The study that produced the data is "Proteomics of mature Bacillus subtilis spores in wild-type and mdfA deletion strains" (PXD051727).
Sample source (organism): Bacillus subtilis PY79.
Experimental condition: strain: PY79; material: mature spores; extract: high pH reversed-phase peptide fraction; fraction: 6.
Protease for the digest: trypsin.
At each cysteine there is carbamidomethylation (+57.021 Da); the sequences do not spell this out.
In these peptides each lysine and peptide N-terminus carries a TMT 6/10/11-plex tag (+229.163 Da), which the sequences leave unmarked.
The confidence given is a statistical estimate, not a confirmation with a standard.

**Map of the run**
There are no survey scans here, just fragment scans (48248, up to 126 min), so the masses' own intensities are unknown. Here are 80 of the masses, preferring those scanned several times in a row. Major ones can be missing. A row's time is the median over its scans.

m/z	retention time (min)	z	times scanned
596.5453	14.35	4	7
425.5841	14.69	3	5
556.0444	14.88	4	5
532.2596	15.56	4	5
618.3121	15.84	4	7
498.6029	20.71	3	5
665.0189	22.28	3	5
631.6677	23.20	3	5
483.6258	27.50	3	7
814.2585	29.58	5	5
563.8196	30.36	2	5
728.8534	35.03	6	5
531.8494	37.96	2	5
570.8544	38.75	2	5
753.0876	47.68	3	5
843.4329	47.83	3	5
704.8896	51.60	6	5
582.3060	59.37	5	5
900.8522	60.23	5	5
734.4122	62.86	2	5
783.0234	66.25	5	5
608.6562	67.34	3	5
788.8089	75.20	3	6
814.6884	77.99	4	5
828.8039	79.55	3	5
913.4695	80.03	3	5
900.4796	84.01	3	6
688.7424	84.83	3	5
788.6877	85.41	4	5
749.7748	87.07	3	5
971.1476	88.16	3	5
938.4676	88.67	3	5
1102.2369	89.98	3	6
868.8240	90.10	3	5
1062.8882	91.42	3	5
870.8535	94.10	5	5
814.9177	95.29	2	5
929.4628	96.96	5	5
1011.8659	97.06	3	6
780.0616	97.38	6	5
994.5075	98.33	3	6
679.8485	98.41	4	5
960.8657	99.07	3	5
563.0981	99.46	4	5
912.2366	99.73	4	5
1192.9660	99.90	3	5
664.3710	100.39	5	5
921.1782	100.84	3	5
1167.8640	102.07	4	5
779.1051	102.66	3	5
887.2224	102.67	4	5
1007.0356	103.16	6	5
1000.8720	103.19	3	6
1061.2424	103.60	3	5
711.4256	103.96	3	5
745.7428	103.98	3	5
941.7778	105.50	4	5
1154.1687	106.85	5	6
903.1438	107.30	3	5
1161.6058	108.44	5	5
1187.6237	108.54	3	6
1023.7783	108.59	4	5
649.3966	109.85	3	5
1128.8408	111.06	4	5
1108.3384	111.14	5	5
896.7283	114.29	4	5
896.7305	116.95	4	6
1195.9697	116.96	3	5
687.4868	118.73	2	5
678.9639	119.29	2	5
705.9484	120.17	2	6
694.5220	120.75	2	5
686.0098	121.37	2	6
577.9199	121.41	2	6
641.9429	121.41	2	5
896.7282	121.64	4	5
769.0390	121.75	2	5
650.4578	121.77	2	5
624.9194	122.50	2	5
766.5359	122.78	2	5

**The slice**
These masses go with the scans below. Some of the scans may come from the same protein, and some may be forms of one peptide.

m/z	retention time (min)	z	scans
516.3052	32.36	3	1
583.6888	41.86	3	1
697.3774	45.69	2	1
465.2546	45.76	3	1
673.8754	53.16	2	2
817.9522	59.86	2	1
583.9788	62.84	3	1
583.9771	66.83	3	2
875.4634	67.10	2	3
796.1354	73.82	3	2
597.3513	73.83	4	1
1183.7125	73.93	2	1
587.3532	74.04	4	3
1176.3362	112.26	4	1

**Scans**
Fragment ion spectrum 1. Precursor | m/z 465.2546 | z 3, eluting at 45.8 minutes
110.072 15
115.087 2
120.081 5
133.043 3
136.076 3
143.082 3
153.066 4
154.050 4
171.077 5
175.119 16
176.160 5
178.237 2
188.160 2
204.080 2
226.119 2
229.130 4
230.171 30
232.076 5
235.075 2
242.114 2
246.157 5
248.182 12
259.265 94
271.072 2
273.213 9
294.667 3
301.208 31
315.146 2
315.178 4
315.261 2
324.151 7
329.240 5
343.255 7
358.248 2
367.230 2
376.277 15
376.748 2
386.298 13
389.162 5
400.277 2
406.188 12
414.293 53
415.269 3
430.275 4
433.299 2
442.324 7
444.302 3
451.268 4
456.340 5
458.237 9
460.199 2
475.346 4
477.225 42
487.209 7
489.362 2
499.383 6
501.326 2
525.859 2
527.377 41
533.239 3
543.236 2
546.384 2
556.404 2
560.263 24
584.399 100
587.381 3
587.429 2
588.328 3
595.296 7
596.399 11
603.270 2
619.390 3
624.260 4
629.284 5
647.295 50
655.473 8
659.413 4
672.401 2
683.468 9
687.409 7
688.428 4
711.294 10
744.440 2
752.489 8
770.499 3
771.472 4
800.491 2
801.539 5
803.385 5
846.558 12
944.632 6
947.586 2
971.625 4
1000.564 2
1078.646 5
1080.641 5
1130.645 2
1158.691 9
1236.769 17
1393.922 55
Interpretation: AILGVSM[Oxidation]ACAR, almost certain, 99%
Source protein: Enolase (eno, P37869)
Peaks accounted for:
* 175.12 = y1
* 246.16 = y2
* 406.19 = y3
* 477.23 = y4
* 624.26 = y5
* 711.29 = y6
* 301.21 = b1
* 414.29 = b2
* 527.38 = b3
* 584.40 = b4
* 683.47 = b5
* 770.50 = b6
* 229.13 = y2-NH3
* 389.16 = y3-NH3
* 460.20 = y4-NH3
* 560.26 = y5-CH4SO
* 647.30 = y6-CH4SO
* 803.39 = y8-CH4SO
* 752.49 = b6-H2O
* 273.21 = a1
* 386.30 = a2
* 499.38 = a3
* 556.40 = a4
* 655.47 = a5
* 133.04 = C(cam) immonium
* 230.17 = cleaved tag

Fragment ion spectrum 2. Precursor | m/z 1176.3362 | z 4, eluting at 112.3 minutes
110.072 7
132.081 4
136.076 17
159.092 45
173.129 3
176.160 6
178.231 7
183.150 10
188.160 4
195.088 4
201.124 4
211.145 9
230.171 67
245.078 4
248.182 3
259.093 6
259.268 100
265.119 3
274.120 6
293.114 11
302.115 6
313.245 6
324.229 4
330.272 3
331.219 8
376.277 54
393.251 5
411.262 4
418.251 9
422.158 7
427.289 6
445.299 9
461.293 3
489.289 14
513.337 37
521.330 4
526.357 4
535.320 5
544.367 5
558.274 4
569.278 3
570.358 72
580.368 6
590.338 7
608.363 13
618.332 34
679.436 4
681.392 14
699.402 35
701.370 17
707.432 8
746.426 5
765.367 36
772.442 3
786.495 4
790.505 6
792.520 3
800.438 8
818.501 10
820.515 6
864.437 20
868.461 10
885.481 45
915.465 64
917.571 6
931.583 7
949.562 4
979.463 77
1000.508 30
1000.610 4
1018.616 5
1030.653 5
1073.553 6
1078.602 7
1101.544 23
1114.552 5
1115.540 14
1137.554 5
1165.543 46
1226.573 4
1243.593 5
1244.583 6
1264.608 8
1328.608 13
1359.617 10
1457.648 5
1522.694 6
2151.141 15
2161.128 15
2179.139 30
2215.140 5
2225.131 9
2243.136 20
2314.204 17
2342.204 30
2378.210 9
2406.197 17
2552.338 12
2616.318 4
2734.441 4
Interpretation: TSAEM[Oxidation]VN[Deamidated]WYEELVSKYPIISIEDGLDEN[Deamidated]DWEGHK, highly likely, 90% or TSAEM[Oxidation]VN[Deamidated]WYEELVSKYPIISIEDGLDENDWEGHK as its M+1 isotope, less likely, 10%
Source protein: a variant or close relative of Enolase (eno, P37869)
Peaks accounted for, taking the likeliest candidate:
* 376.28 = y1
* 513.34 = y2
* 570.36 = y3
* 699.40 = y4
* 885.48 = y5
* 1000.51 = y6
* 1115.54 = y7
* 558.27 = y7++
* 1244.58 = y8
* 1359.62 = y9
* 331.22 = b1
* 418.25 = b2
* 489.29 = b3
* 618.33 = b4
* 765.37 = b5
* 864.44 = b6
* 979.46 = b7
* 1165.54 = b8
* 1328.61 = b9
* 1457.65 = b10
* 2243.14 = b15
* 2406.20 = b16
* 681.39 = y4-H2O
* 868.46 = y5-NH3
* 1226.57 = y8-H2O
* 701.37 = b5-CH4SO
* 800.44 = b6-CH4SO
* 915.47 = b7-CH4SO
* 1101.54 = b8-CH4SO
* 1264.61 = b9-CH4SO
* 1522.69 = b11-CH4SO
* 2179.14 = b15-CH4SO
* 2225.13 = b15-H2O
* 2342.20 = b16-CH4SO
* 2552.34 = b18-CH4SO
* 461.29 = a3
* 590.34 = a4
* 1137.55 = a8
* 2215.14 = a15
* 2378.21 = a16
* 173.13 = internal IS-CO
* 183.15 = internal PI-CO
* 195.09 = internal GH
* 201.12 = internal IS
* 211.15 = internal PI
* 245.08 = internal ED
* 259.09 = internal EE
* 265.12 = internal YE-CO
* 274.12 = internal N[Deamidated]W-CO
* 293.11 = internal YE
* 302.12 = internal N[Deamidated]W
* 324.23 = internal PII
* 411.26 = internal PIIS
* 422.16 = internal YEE
* 427.29 = internal SK-H2O
* 445.30 = internal SK
* 521.33 = internal KY
* 526.36 = internal VSK-H2O
* 544.37 = internal VSK
* 608.36 = internal SKY
* 707.43 = internal VSKY
* 110.07 = H immonium
* 136.08 = Y immonium
* 159.09 = W immonium
* 230.17 = cleaved tag

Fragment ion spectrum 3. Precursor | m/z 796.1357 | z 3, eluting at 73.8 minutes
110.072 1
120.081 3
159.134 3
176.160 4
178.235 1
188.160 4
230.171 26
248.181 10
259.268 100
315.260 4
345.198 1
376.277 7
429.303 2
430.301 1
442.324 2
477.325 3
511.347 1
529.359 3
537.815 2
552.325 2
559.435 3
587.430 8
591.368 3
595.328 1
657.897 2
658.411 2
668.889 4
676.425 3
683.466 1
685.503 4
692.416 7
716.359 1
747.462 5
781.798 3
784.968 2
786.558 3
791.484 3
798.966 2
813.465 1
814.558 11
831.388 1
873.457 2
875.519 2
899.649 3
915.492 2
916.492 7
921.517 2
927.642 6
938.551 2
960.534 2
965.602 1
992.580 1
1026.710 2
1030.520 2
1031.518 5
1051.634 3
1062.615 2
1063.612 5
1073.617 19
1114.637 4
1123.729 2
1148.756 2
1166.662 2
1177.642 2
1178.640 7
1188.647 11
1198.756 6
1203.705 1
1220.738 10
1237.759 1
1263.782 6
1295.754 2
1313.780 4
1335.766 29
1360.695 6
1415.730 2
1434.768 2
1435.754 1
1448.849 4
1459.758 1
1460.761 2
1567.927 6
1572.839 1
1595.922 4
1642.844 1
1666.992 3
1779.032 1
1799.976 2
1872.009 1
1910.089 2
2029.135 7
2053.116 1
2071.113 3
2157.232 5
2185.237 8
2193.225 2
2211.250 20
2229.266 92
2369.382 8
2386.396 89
Interpretation: KVQLVGDDLFVTNTK plus a sodium ion in place of a proton (+21.982 Da), site not determined, highly likely, 90%
Source protein: Enolase (eno, P37869)
Peaks accounted for:
* 376.28 = y1
* 477.33 = y2
* 591.37 = y3
* 692.42 = y4
* 791.48 = y5
* 938.55 = y6
* 1051.63 = y7
* 1188.65 = y8
* 1360.70 = y10
* 1459.76 = y11
* 1572.84 = y12
* 1799.98 = y14
* 587.43 = b1
* 814.56 = b3
* 927.64 = b4
* 1026.71 = b5
* 1198.76 = b7
* 1335.77 = b8
* 1448.85 = b9
* 1595.92 = b10
* 1910.09 = b13
* 559.44 = a1
* 786.56 = a3
* 899.65 = a4
* 1567.93 = a10
* 2386.40 = precursor
* 120.08 = F immonium
* 230.17 = cleaved tag
* 1460.76 = y11 isotope

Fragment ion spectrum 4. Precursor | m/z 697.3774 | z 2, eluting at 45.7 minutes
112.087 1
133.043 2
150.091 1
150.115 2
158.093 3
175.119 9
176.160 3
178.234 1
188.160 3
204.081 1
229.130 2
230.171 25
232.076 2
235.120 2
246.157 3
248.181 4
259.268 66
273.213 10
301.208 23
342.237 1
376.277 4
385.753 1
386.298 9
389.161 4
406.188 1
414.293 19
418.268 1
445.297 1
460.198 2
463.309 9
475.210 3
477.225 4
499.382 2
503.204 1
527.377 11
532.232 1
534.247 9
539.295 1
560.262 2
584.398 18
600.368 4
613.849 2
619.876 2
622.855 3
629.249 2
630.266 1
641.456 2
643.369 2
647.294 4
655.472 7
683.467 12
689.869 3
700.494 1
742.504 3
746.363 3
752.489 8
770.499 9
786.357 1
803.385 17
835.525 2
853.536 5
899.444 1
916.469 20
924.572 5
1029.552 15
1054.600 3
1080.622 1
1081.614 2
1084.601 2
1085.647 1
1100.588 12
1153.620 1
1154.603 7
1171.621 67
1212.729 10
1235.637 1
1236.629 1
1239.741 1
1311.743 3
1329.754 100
Same neutral mass as scan 1, at another charge and at about the same time. The peaks in common include that scan's b3, b4, b5, b6, y1, y2, y3 and y4.
Interpretation: AILGVSM[Oxidation]ACAR, almost certain, 99%
Source protein: Enolase (eno, P37869)
Peaks accounted for:
* 175.12 = y1
* 246.16 = y2
* 406.19 = y3
* 477.23 = y4
* 301.21 = b1
* 414.29 = b2
* 527.38 = b3
* 584.40 = b4
* 683.47 = b5
* 770.50 = b6
* 158.09 = y1-NH3
* 229.13 = y2-NH3
* 389.16 = y3-NH3
* 460.20 = y4-NH3
* 560.26 = y5-CH4SO
* 647.29 = y6-CH4SO
* 746.36 = y7-CH4SO
* 803.39 = y8-CH4SO
* 916.47 = y9-CH4SO
* 1029.55 = y10-CH4SO
* 752.49 = b6-H2O
* 853.54 = b7-CH4SO
* 924.57 = b8-CH4SO
* 1084.60 = b9-CH4SO
* 273.21 = a1
* 386.30 = a2
* 499.38 = a3
* 655.47 = a5
* 742.50 = a6
* 112.09 = R-NH3 immonium
* 133.04 = C(cam) immonium
* 230.17 = cleaved tag

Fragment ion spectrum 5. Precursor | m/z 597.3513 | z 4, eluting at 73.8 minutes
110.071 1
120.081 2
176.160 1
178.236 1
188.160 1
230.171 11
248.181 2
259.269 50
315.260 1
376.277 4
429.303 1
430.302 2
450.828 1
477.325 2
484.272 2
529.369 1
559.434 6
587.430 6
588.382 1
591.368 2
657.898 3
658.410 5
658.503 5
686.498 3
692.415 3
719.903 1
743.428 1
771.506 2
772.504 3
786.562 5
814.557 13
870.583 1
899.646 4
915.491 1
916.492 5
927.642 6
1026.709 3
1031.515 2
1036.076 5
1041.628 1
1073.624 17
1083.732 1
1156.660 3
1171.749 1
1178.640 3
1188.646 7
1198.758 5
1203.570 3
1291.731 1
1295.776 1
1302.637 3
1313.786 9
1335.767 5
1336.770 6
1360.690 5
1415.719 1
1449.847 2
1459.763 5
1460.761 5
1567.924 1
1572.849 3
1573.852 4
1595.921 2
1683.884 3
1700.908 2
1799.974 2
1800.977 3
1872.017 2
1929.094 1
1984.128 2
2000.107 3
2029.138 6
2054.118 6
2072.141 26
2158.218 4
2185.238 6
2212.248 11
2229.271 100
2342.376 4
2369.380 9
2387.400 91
Same neutral mass as scan 3, at another charge and at about the same time. The peaks in common include that scan's y2, y3, y4, y8, y10, y11, y12 and y14.
Interpretation: KVQLVGDDLFVTNTK, carrying a sodium ion in place of a proton (+21.982 Da) at an undetermined site, highly likely, 90%
Source protein: Enolase (eno, P37869)
Peaks accounted for:
* 376.28 = y1
* 477.33 = y2
* 591.37 = y3
* 692.42 = y4
* 1188.65 = y8
* 1360.69 = y10
* 1459.76 = y11
* 1572.85 = y12
* 1700.91 = y13
* 1799.97 = y14
* 587.43 = b1
* 686.50 = b2
* 814.56 = b3
* 927.64 = b4
* 1026.71 = b5
* 1083.73 = b6
* 1198.76 = b7
* 1335.77 = b8
* 1595.92 = b10
* 1683.88 = y13-NH3
* 559.43 = a1
* 658.50 = a2
* 786.56 = a3
* 899.65 = a4
* 1567.92 = a10
* 120.08 = F immonium
* 230.17 = cleaved tag
* 1336.77 = b8 isotope
* 1460.76 = y11 isotope
* 1573.85 = y12 isotope
* 1800.98 = y14 isotope

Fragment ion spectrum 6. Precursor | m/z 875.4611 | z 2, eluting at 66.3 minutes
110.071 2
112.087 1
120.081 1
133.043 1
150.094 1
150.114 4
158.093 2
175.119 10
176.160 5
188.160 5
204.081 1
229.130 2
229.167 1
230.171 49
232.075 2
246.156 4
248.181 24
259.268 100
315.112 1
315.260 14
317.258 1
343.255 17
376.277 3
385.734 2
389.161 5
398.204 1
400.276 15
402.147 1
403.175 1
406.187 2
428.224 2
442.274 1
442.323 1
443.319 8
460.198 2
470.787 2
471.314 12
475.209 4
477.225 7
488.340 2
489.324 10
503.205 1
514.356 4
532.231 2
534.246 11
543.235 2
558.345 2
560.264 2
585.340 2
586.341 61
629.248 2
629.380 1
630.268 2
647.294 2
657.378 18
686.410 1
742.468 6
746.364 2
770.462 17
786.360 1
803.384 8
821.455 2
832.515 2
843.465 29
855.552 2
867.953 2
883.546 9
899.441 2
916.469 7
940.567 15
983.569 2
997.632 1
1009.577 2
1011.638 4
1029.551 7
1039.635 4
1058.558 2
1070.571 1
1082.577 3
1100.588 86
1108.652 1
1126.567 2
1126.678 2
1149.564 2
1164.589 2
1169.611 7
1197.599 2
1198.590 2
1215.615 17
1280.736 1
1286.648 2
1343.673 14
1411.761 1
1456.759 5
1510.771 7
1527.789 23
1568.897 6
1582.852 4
Relative to scan 1, this peptide measures about 356.17 Da heavier. Recurring here: scan 1's y1, y2, y3 and y4. Shifted by that mass: scan 1's b1 to 657.38 (b5 here), b2 to 770.46 (b6 here), b3 to 883.55 (b7 here), b4 to 940.57 (b8 here), b5 to 1039.64 (b9 here).
Interpretation: LGAN[Deamidated]AILGVSM[Oxidation]ACAR, almost certain, 99%
Source protein: Enolase (eno, P37869)
Peaks accounted for:
* 175.12 = y1
* 246.16 = y2
* 406.19 = y3
* 477.23 = y4
* 1164.59 = y11
* 343.26 = b1
* 400.28 = b2
* 471.31 = b3
* 586.34 = b4
* 657.38 = b5
* 770.46 = b6
* 883.55 = b7
* 940.57 = b8
* 1039.64 = b9
* 1126.68 = b10
* 158.09 = y1-NH3
* 229.13 = y2-NH3
* 389.16 = y3-NH3
* 460.20 = y4-NH3
* 560.26 = y5-CH4SO
* 647.29 = y6-CH4SO
* 746.36 = y7-CH4SO
* 803.38 = y8-CH4SO
* 916.47 = y9-CH4SO
* 1029.55 = y10-CH4SO
* 1100.59 = y11-CH4SO
* 1215.62 = y12-CH4SO
* 1286.65 = y13-CH4SO
* 1343.67 = y14-CH4SO
* 1108.65 = b10-H2O
* 1280.74 = b12-CH4SO
* 315.26 = a1
* 443.32 = a3
* 558.35 = a4
* 629.38 = a5
* 742.47 = a6
* 855.55 = a7
* 1011.64 = a9
* 843.47 = precursor-CH4SO++
* 112.09 = R-NH3 immonium
* 133.04 = C(cam) immonium
* 230.17 = cleaved tag

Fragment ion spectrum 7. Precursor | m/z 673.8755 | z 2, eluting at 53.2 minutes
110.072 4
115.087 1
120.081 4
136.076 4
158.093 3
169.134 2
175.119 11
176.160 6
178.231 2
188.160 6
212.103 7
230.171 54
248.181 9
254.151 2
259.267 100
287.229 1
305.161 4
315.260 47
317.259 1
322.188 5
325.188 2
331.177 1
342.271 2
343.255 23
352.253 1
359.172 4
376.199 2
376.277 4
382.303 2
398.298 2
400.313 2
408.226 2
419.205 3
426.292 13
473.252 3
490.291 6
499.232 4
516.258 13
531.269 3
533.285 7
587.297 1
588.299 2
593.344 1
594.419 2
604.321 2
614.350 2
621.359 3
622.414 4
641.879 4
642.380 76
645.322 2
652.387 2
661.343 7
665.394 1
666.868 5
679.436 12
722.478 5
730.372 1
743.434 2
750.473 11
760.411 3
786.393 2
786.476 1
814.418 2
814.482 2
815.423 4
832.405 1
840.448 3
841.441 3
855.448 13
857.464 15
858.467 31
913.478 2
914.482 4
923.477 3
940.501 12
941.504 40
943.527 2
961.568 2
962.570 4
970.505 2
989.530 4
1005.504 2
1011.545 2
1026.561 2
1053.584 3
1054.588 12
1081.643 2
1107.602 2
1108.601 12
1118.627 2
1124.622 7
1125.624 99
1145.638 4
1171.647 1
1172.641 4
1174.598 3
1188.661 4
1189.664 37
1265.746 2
Interpretation: IM[Oxidation]PVGAPNFR, almost certain, 99%
Source protein: Enolase (eno, P37869)
Peaks accounted for:
* 175.12 = y1
* 322.19 = y2
* 533.29 = y4
* 604.32 = y5
* 661.34 = y6
* 331.18 = y6++
* 760.41 = y7
* 857.46 = y8
* 343.26 = b1
* 490.29 = b2
* 743.43 = b5
* 1172.64 = b9
* 158.09 = y1-NH3
* 305.16 = y2-NH3
* 419.21 = y3-NH3
* 516.26 = y4-NH3
* 587.30 = y5-NH3
* 940.50 = y9-CH4SO
* 426.29 = b2-CH4SO
* 622.41 = b4-CH4SO
* 679.44 = b5-CH4SO
* 750.47 = b6-CH4SO
* 961.57 = b8-CH4SO
* 315.26 = a1
* 641.88 = precursor-CH4SO++
* 120.08 = F immonium
* 230.17 = cleaved tag

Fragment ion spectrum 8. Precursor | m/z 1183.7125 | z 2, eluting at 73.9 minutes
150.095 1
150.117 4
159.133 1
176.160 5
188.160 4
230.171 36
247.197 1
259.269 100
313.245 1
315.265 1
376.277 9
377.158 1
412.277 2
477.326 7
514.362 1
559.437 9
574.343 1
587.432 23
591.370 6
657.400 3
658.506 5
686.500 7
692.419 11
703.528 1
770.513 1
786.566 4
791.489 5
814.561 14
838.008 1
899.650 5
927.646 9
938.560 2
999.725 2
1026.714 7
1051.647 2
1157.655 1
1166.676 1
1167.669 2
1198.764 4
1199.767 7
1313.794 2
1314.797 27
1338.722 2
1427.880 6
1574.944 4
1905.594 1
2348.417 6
Interpretation: KVQLVGDDLFVTNTK as its M+2 isotope, almost certain, 99%
Source protein: Enolase (eno, P37869)
Peaks accounted for:
* 376.28 = y1
* 477.33 = y2
* 591.37 = y3
* 692.42 = y4
* 791.49 = y5
* 938.56 = y6
* 1051.65 = y7
* 1166.68 = y8
* 1338.72 = y10
* 587.43 = b1
* 686.50 = b2
* 814.56 = b3
* 927.65 = b4
* 1026.71 = b5
* 1198.76 = b7
* 1313.79 = b8
* 657.40 = b8++
* 574.34 = y3-NH3
* 559.44 = a1
* 658.51 = a2
* 786.57 = a3
* 899.65 = a4
* 230.17 = cleaved tag
* 1167.67 = y8 isotope
* 1199.77 = b7 isotope
* 1314.80 = b8 isotope

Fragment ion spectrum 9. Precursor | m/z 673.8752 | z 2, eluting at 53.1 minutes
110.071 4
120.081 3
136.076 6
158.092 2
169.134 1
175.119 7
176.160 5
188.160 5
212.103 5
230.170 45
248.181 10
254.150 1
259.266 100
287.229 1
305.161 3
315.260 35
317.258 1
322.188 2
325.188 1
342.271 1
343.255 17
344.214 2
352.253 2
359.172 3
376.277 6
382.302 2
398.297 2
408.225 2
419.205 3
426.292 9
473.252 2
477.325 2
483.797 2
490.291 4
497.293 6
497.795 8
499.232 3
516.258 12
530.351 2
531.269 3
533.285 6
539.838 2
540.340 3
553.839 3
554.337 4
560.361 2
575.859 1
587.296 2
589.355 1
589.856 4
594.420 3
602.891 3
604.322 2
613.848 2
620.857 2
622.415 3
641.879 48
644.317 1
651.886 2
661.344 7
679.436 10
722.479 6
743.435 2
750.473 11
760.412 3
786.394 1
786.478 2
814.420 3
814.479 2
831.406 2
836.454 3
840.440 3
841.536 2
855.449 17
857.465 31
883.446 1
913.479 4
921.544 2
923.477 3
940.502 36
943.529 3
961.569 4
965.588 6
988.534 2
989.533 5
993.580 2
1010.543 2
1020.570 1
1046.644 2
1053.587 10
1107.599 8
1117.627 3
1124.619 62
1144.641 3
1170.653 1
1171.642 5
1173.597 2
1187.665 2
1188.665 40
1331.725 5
Same precursor as scan 7 and at about the same time. Recurring here: that scan's b5, y1, y2, y4, y5, y6, y7 and y8.
Interpretation: IM[Oxidation]PVGAPNFR, almost certain, 99%
Source protein: Enolase (eno, P37869)
Peaks accounted for:
* 175.12 = y1
* 322.19 = y2
* 533.29 = y4
* 604.32 = y5
* 661.34 = y6
* 760.41 = y7
* 857.47 = y8
* 343.26 = b1
* 490.29 = b2
* 743.44 = b5
* 814.48 = b6
* 158.09 = y1-NH3
* 305.16 = y2-NH3
* 419.21 = y3-NH3
* 516.26 = y4-NH3
* 587.30 = y5-NH3
* 644.32 = y6-NH3
* 840.44 = y8-NH3
* 940.50 = y9-CH4SO
* 426.29 = b2-CH4SO
* 622.42 = b4-CH4SO
* 679.44 = b5-CH4SO
* 750.47 = b6-CH4SO
* 961.57 = b8-CH4SO
* 315.26 = a1
* 786.48 = a6
* 641.88 = precursor-CH4SO++
* 120.08 = F immonium
* 230.17 = cleaved tag

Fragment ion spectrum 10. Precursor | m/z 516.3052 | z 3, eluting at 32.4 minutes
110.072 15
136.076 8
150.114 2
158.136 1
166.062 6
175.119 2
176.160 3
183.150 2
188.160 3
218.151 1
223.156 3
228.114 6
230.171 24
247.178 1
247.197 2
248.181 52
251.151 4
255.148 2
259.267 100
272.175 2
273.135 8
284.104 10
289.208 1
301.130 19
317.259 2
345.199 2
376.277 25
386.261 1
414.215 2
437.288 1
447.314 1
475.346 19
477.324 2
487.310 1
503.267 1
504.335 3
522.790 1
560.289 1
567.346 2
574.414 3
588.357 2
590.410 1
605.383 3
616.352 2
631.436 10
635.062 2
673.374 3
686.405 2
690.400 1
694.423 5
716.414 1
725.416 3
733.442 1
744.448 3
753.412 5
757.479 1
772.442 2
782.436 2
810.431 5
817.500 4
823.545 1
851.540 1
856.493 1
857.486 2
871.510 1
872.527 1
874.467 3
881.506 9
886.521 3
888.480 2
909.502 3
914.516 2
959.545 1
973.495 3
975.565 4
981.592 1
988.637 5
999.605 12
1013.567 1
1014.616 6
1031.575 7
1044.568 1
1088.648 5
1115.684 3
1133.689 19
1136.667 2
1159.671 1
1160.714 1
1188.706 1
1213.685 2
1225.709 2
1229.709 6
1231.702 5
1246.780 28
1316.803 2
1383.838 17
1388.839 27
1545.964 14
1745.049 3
Interpretation: YHLSGEGVVK, almost certain, 98%
Source protein: Enolase (eno, P37869)
Peaks accounted for:
* 376.28 = y1
* 475.35 = y2
* 574.41 = y3
* 631.44 = y4
* 817.50 = y6
* 973.50 = b7
* 886.52 = y7-H2O
* 999.61 = y8-H2O
* 1136.67 = y9-H2O
* 110.07 = H immonium
* 136.08 = Y immonium
* 230.17 = cleaved tag

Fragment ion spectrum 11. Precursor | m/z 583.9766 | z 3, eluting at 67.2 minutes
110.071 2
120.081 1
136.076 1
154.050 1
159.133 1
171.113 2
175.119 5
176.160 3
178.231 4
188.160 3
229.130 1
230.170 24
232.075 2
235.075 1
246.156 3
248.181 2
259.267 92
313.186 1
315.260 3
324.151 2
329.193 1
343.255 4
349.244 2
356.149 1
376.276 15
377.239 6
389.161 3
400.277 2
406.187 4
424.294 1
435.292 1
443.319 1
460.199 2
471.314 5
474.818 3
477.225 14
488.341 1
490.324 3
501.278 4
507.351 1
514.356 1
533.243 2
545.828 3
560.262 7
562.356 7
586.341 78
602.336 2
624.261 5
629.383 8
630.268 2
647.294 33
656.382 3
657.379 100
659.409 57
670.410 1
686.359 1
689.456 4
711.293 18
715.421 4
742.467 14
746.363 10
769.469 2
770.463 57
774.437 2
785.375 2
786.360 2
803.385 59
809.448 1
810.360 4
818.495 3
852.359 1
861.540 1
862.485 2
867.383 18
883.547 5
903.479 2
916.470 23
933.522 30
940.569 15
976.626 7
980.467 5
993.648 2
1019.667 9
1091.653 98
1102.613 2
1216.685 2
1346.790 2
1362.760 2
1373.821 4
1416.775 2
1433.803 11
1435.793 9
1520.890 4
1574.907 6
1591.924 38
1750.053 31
The same neutral mass as scan 6, in a different charge state. Recurring here: that scan's b5, b6, b7, b8, y1, y2, y3 and y4.
Interpretation: LGAN[Deamidated]AILGVSM[Oxidation]ACAR, almost certain, 99%
Source protein: Enolase (eno, P37869)
Peaks accounted for:
* 175.12 = y1
* 246.16 = y2
* 406.19 = y3
* 477.23 = y4
* 624.26 = y5
* 711.29 = y6
* 356.15 = y6++
* 810.36 = y7
* 867.38 = y8
* 980.47 = y9
* 343.26 = b1
* 400.28 = b2
* 471.31 = b3
* 586.34 = b4
* 657.38 = b5
* 770.46 = b6
* 883.55 = b7
* 940.57 = b8
* 229.13 = y2-NH3
* 389.16 = y3-NH3
* 460.20 = y4-NH3
* 560.26 = y5-CH4SO
* 647.29 = y6-CH4SO
* 324.15 = y6-CH4SO++
* 746.36 = y7-CH4SO
* 803.39 = y8-CH4SO
* 916.47 = y9-CH4SO
* 315.26 = a1
* 443.32 = a3
* 629.38 = a5
* 742.47 = a6
* 230.17 = cleaved tag

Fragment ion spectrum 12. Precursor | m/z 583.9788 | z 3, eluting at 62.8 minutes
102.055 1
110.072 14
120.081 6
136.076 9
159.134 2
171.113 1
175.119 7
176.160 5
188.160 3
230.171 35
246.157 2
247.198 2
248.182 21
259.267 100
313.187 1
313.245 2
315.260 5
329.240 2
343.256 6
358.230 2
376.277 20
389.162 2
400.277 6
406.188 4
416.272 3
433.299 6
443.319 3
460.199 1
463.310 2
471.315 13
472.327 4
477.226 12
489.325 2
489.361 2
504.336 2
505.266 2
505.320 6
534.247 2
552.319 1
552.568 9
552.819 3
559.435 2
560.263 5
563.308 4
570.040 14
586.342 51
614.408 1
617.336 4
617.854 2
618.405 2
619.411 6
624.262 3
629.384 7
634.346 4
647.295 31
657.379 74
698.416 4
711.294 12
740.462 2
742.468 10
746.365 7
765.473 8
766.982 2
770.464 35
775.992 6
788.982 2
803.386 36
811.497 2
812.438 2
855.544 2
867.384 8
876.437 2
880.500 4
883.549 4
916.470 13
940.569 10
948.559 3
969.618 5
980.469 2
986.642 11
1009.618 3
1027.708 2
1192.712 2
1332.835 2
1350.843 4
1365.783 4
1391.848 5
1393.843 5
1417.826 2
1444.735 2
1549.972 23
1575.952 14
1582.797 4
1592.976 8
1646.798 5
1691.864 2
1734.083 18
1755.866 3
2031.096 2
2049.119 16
The same precursor as scan 11, but 4 min earlier. The peaks in common include that scan's y1, y2, y3, y4, y5, y6, y8 and y9.
Interpretation: LGAN[Deamidated]AILGVSM[Oxidation]ACAR, almost certain, 99%
Source protein: Enolase (eno, P37869)
Peaks accounted for:
* 175.12 = y1
* 246.16 = y2
* 406.19 = y3
* 477.23 = y4
* 624.26 = y5
* 711.29 = y6
* 867.38 = y8
* 980.47 = y9
* 343.26 = b1
* 400.28 = b2
* 471.32 = b3
* 586.34 = b4
* 657.38 = b5
* 770.46 = b6
* 883.55 = b7
* 940.57 = b8
* 389.16 = y3-NH3
* 460.20 = y4-NH3
* 560.26 = y5-CH4SO
* 647.30 = y6-CH4SO
* 746.37 = y7-CH4SO
* 803.39 = y8-CH4SO
* 916.47 = y9-CH4SO
* 315.26 = a1
* 443.32 = a3
* 629.38 = a5
* 742.47 = a6
* 230.17 = cleaved tag

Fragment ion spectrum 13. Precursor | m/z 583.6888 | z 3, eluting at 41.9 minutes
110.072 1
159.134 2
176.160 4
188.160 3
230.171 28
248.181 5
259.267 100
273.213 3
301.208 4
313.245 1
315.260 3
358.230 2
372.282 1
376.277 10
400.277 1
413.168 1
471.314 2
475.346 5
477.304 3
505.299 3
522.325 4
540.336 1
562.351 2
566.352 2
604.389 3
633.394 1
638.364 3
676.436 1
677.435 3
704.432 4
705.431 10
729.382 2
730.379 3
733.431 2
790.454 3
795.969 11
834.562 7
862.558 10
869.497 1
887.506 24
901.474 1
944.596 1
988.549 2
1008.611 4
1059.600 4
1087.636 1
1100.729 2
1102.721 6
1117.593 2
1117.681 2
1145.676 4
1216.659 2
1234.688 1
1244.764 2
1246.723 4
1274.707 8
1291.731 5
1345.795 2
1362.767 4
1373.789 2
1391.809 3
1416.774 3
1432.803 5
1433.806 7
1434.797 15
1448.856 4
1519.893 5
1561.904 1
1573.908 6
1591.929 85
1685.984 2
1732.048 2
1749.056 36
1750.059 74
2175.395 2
Interpretation: AGFKPGEEVK, almost certain, 99%
Source protein: Enolase (eno, P37869)
Peaks accounted for:
* 376.28 = y1
* 475.35 = y2
* 604.39 = y3
* 733.43 = y4
* 790.45 = y5
* 887.51 = y6
* 1244.76 = y7
* 1448.86 = y9
* 301.21 = b1
* 358.23 = b2
* 505.30 = b3
* 862.56 = b4
* 1145.68 = b7
* 1373.79 = b9
* 869.50 = y6-H2O
* 273.21 = a1
* 477.30 = a3
* 834.56 = a4
* 1117.68 = a7
* 1345.80 = a9
* 1749.06 = precursor
* 230.17 = cleaved tag
* 1750.06 = precursor isotope

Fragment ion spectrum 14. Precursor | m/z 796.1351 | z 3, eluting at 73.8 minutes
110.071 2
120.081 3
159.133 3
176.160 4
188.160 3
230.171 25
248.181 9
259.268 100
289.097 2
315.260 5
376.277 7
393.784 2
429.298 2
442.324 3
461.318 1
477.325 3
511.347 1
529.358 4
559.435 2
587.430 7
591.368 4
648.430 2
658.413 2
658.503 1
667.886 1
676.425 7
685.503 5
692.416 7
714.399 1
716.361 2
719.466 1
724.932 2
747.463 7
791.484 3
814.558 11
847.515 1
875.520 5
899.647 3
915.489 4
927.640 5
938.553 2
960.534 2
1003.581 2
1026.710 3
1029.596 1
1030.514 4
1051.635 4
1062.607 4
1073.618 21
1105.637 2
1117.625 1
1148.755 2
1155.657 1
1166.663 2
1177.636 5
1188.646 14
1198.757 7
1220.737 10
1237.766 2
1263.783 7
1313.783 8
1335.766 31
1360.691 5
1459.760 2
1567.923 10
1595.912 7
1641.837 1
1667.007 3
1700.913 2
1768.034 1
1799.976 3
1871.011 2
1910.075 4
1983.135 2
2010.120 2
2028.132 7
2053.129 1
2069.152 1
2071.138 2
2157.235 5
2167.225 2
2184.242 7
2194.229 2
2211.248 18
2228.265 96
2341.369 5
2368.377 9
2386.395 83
Same precursor as scan 3 and at about the same time. The peaks in common include that scan's y4, y5, y6, y7, y8, y10, y11 and y14.
Interpretation: KVQLVGDDLFVTNTK with a sodium ion in place of a proton (+21.982 Da); the site is not settled, highly likely, 90%
Source protein: Enolase (eno, P37869)
Peaks accounted for:
* 376.28 = y1
* 477.33 = y2
* 591.37 = y3
* 692.42 = y4
* 791.48 = y5
* 938.55 = y6
* 1051.64 = y7
* 1188.65 = y8
* 1360.69 = y10
* 1459.76 = y11
* 1700.91 = y13
* 1799.98 = y14
* 587.43 = b1
* 814.56 = b3
* 927.64 = b4
* 1026.71 = b5
* 1198.76 = b7
* 1335.77 = b8
* 724.93 = b9++
* 1595.91 = b10
* 1910.08 = b13
* 559.44 = a1
* 658.50 = a2
* 899.65 = a4
* 1567.92 = a10
* 2386.40 = precursor
* 120.08 = F immonium
* 230.17 = cleaved tag

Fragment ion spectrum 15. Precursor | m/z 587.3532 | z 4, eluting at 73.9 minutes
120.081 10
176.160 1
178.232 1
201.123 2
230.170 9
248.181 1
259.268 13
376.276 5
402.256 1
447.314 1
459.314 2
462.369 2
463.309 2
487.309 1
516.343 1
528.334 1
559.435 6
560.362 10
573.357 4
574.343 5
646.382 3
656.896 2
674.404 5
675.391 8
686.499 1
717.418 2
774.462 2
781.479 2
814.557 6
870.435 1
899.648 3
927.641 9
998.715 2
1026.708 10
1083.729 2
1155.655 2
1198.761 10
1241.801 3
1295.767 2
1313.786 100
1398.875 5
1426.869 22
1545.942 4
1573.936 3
Relative to scan 5, this peptide measures about 39.99 Da lighter. The peaks in common include that scan's b2, b3, b4, b5, b6, b7 and y1.
Interpretation: KVQLVGDDLFVTNT[Dehydrated]K, more likely than not, 75% or KVQLVGDDLFVT[Dehydrated]NTK, less likely, 15%
Source protein: Enolase (eno, P37869)
Peaks accounted for, taking the likeliest candidate:
* 376.28 = y1
* 459.31 = y2
* 573.36 = y3
* 674.40 = y4
* 686.50 = b2
* 814.56 = b3
* 927.64 = b4
* 1026.71 = b5
* 1083.73 = b6
* 1198.76 = b7
* 1313.79 = b8
* 1426.87 = b9
* 1573.94 = b10
* 1295.77 = b8-H2O
* 559.44 = a1
* 899.65 = a4
* 998.72 = a5
* 1398.88 = a9
* 1545.94 = a10
* 201.12 = internal VT
* 120.08 = F immonium
* 230.17 = cleaved tag

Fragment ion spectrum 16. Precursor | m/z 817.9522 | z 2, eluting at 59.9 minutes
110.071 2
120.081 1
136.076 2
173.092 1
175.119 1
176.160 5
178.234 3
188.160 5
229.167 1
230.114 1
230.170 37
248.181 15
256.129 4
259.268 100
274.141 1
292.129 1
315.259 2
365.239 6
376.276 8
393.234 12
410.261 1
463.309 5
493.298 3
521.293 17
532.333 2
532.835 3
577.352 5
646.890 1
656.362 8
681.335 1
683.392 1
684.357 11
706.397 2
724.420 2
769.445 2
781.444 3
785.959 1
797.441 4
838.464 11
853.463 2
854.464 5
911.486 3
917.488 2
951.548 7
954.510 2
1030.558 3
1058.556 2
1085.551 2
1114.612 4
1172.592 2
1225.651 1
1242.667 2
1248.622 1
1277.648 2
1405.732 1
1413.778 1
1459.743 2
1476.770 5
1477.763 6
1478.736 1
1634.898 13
Interpretation: YQYLGGFNSK, almost certain, 99%
Source protein: Enolase (eno, P37869)
Peaks accounted for:
* 376.28 = y1
* 463.31 = y2
* 577.35 = y3
* 724.42 = y4
* 781.44 = y5
* 838.46 = y6
* 951.55 = y7
* 1114.61 = y8
* 1242.67 = y9
* 393.23 = b1
* 521.29 = b2
* 684.36 = b3
* 797.44 = b4
* 854.46 = b5
* 911.49 = b6
* 1058.56 = b7
* 1172.59 = b8
* 1225.65 = y9-NH3
* 365.24 = a1
* 493.30 = a2
* 656.36 = a3
* 769.45 = a4
* 1030.56 = a7
* 1634.90 = precursor
* 120.08 = F immonium
* 136.08 = Y immonium
* 230.17 = cleaved tag

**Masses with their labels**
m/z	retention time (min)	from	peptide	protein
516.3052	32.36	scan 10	YHLSGEGVVK	eno
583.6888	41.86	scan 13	AGFKPGEEVK	eno
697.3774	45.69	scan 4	AILGVSM[Oxidation]ACAR	eno
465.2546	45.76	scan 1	AILGVSM[Oxidation]ACAR	eno
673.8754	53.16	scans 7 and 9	IM[Oxidation]PVGAPNFR	eno
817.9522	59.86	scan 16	YQYLGGFNSK	eno
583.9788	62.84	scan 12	LGAN[Deamidated]AILGVSM[Oxidation]ACAR	eno
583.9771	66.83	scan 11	LGAN[Deamidated]AILGVSM[Oxidation]ACAR	eno
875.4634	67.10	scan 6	LGAN[Deamidated]AILGVSM[Oxidation]ACAR	eno
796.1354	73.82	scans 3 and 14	KVQLVGDDLFVTNTK + a sodium ion in place of a proton (+21.982 Da) (site open)	eno
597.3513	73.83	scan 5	KVQLVGDDLFVTNTK + a sodium ion in place of a proton (+21.982 Da) (site open)	eno
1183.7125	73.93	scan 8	KVQLVGDDLFVTNTK as its M+2 isotope	eno
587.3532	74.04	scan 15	KVQLVGDDLFVTNT[Dehydrated]K (site uncertain)	eno
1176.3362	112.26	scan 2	TSAEM[Oxidation]VN[Deamidated]WYEELVSKYPIISIEDGLDEN[Deamidated]DWEGHK	a variant or close relative of eno

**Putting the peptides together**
- Scans 1, 2, 3, 4, 5, 6, 7, 8, 9, 10, 11, 12, 13, 14, 15 and 16: 8 peptides of Enolase (eno, P37869) or of its close relatives.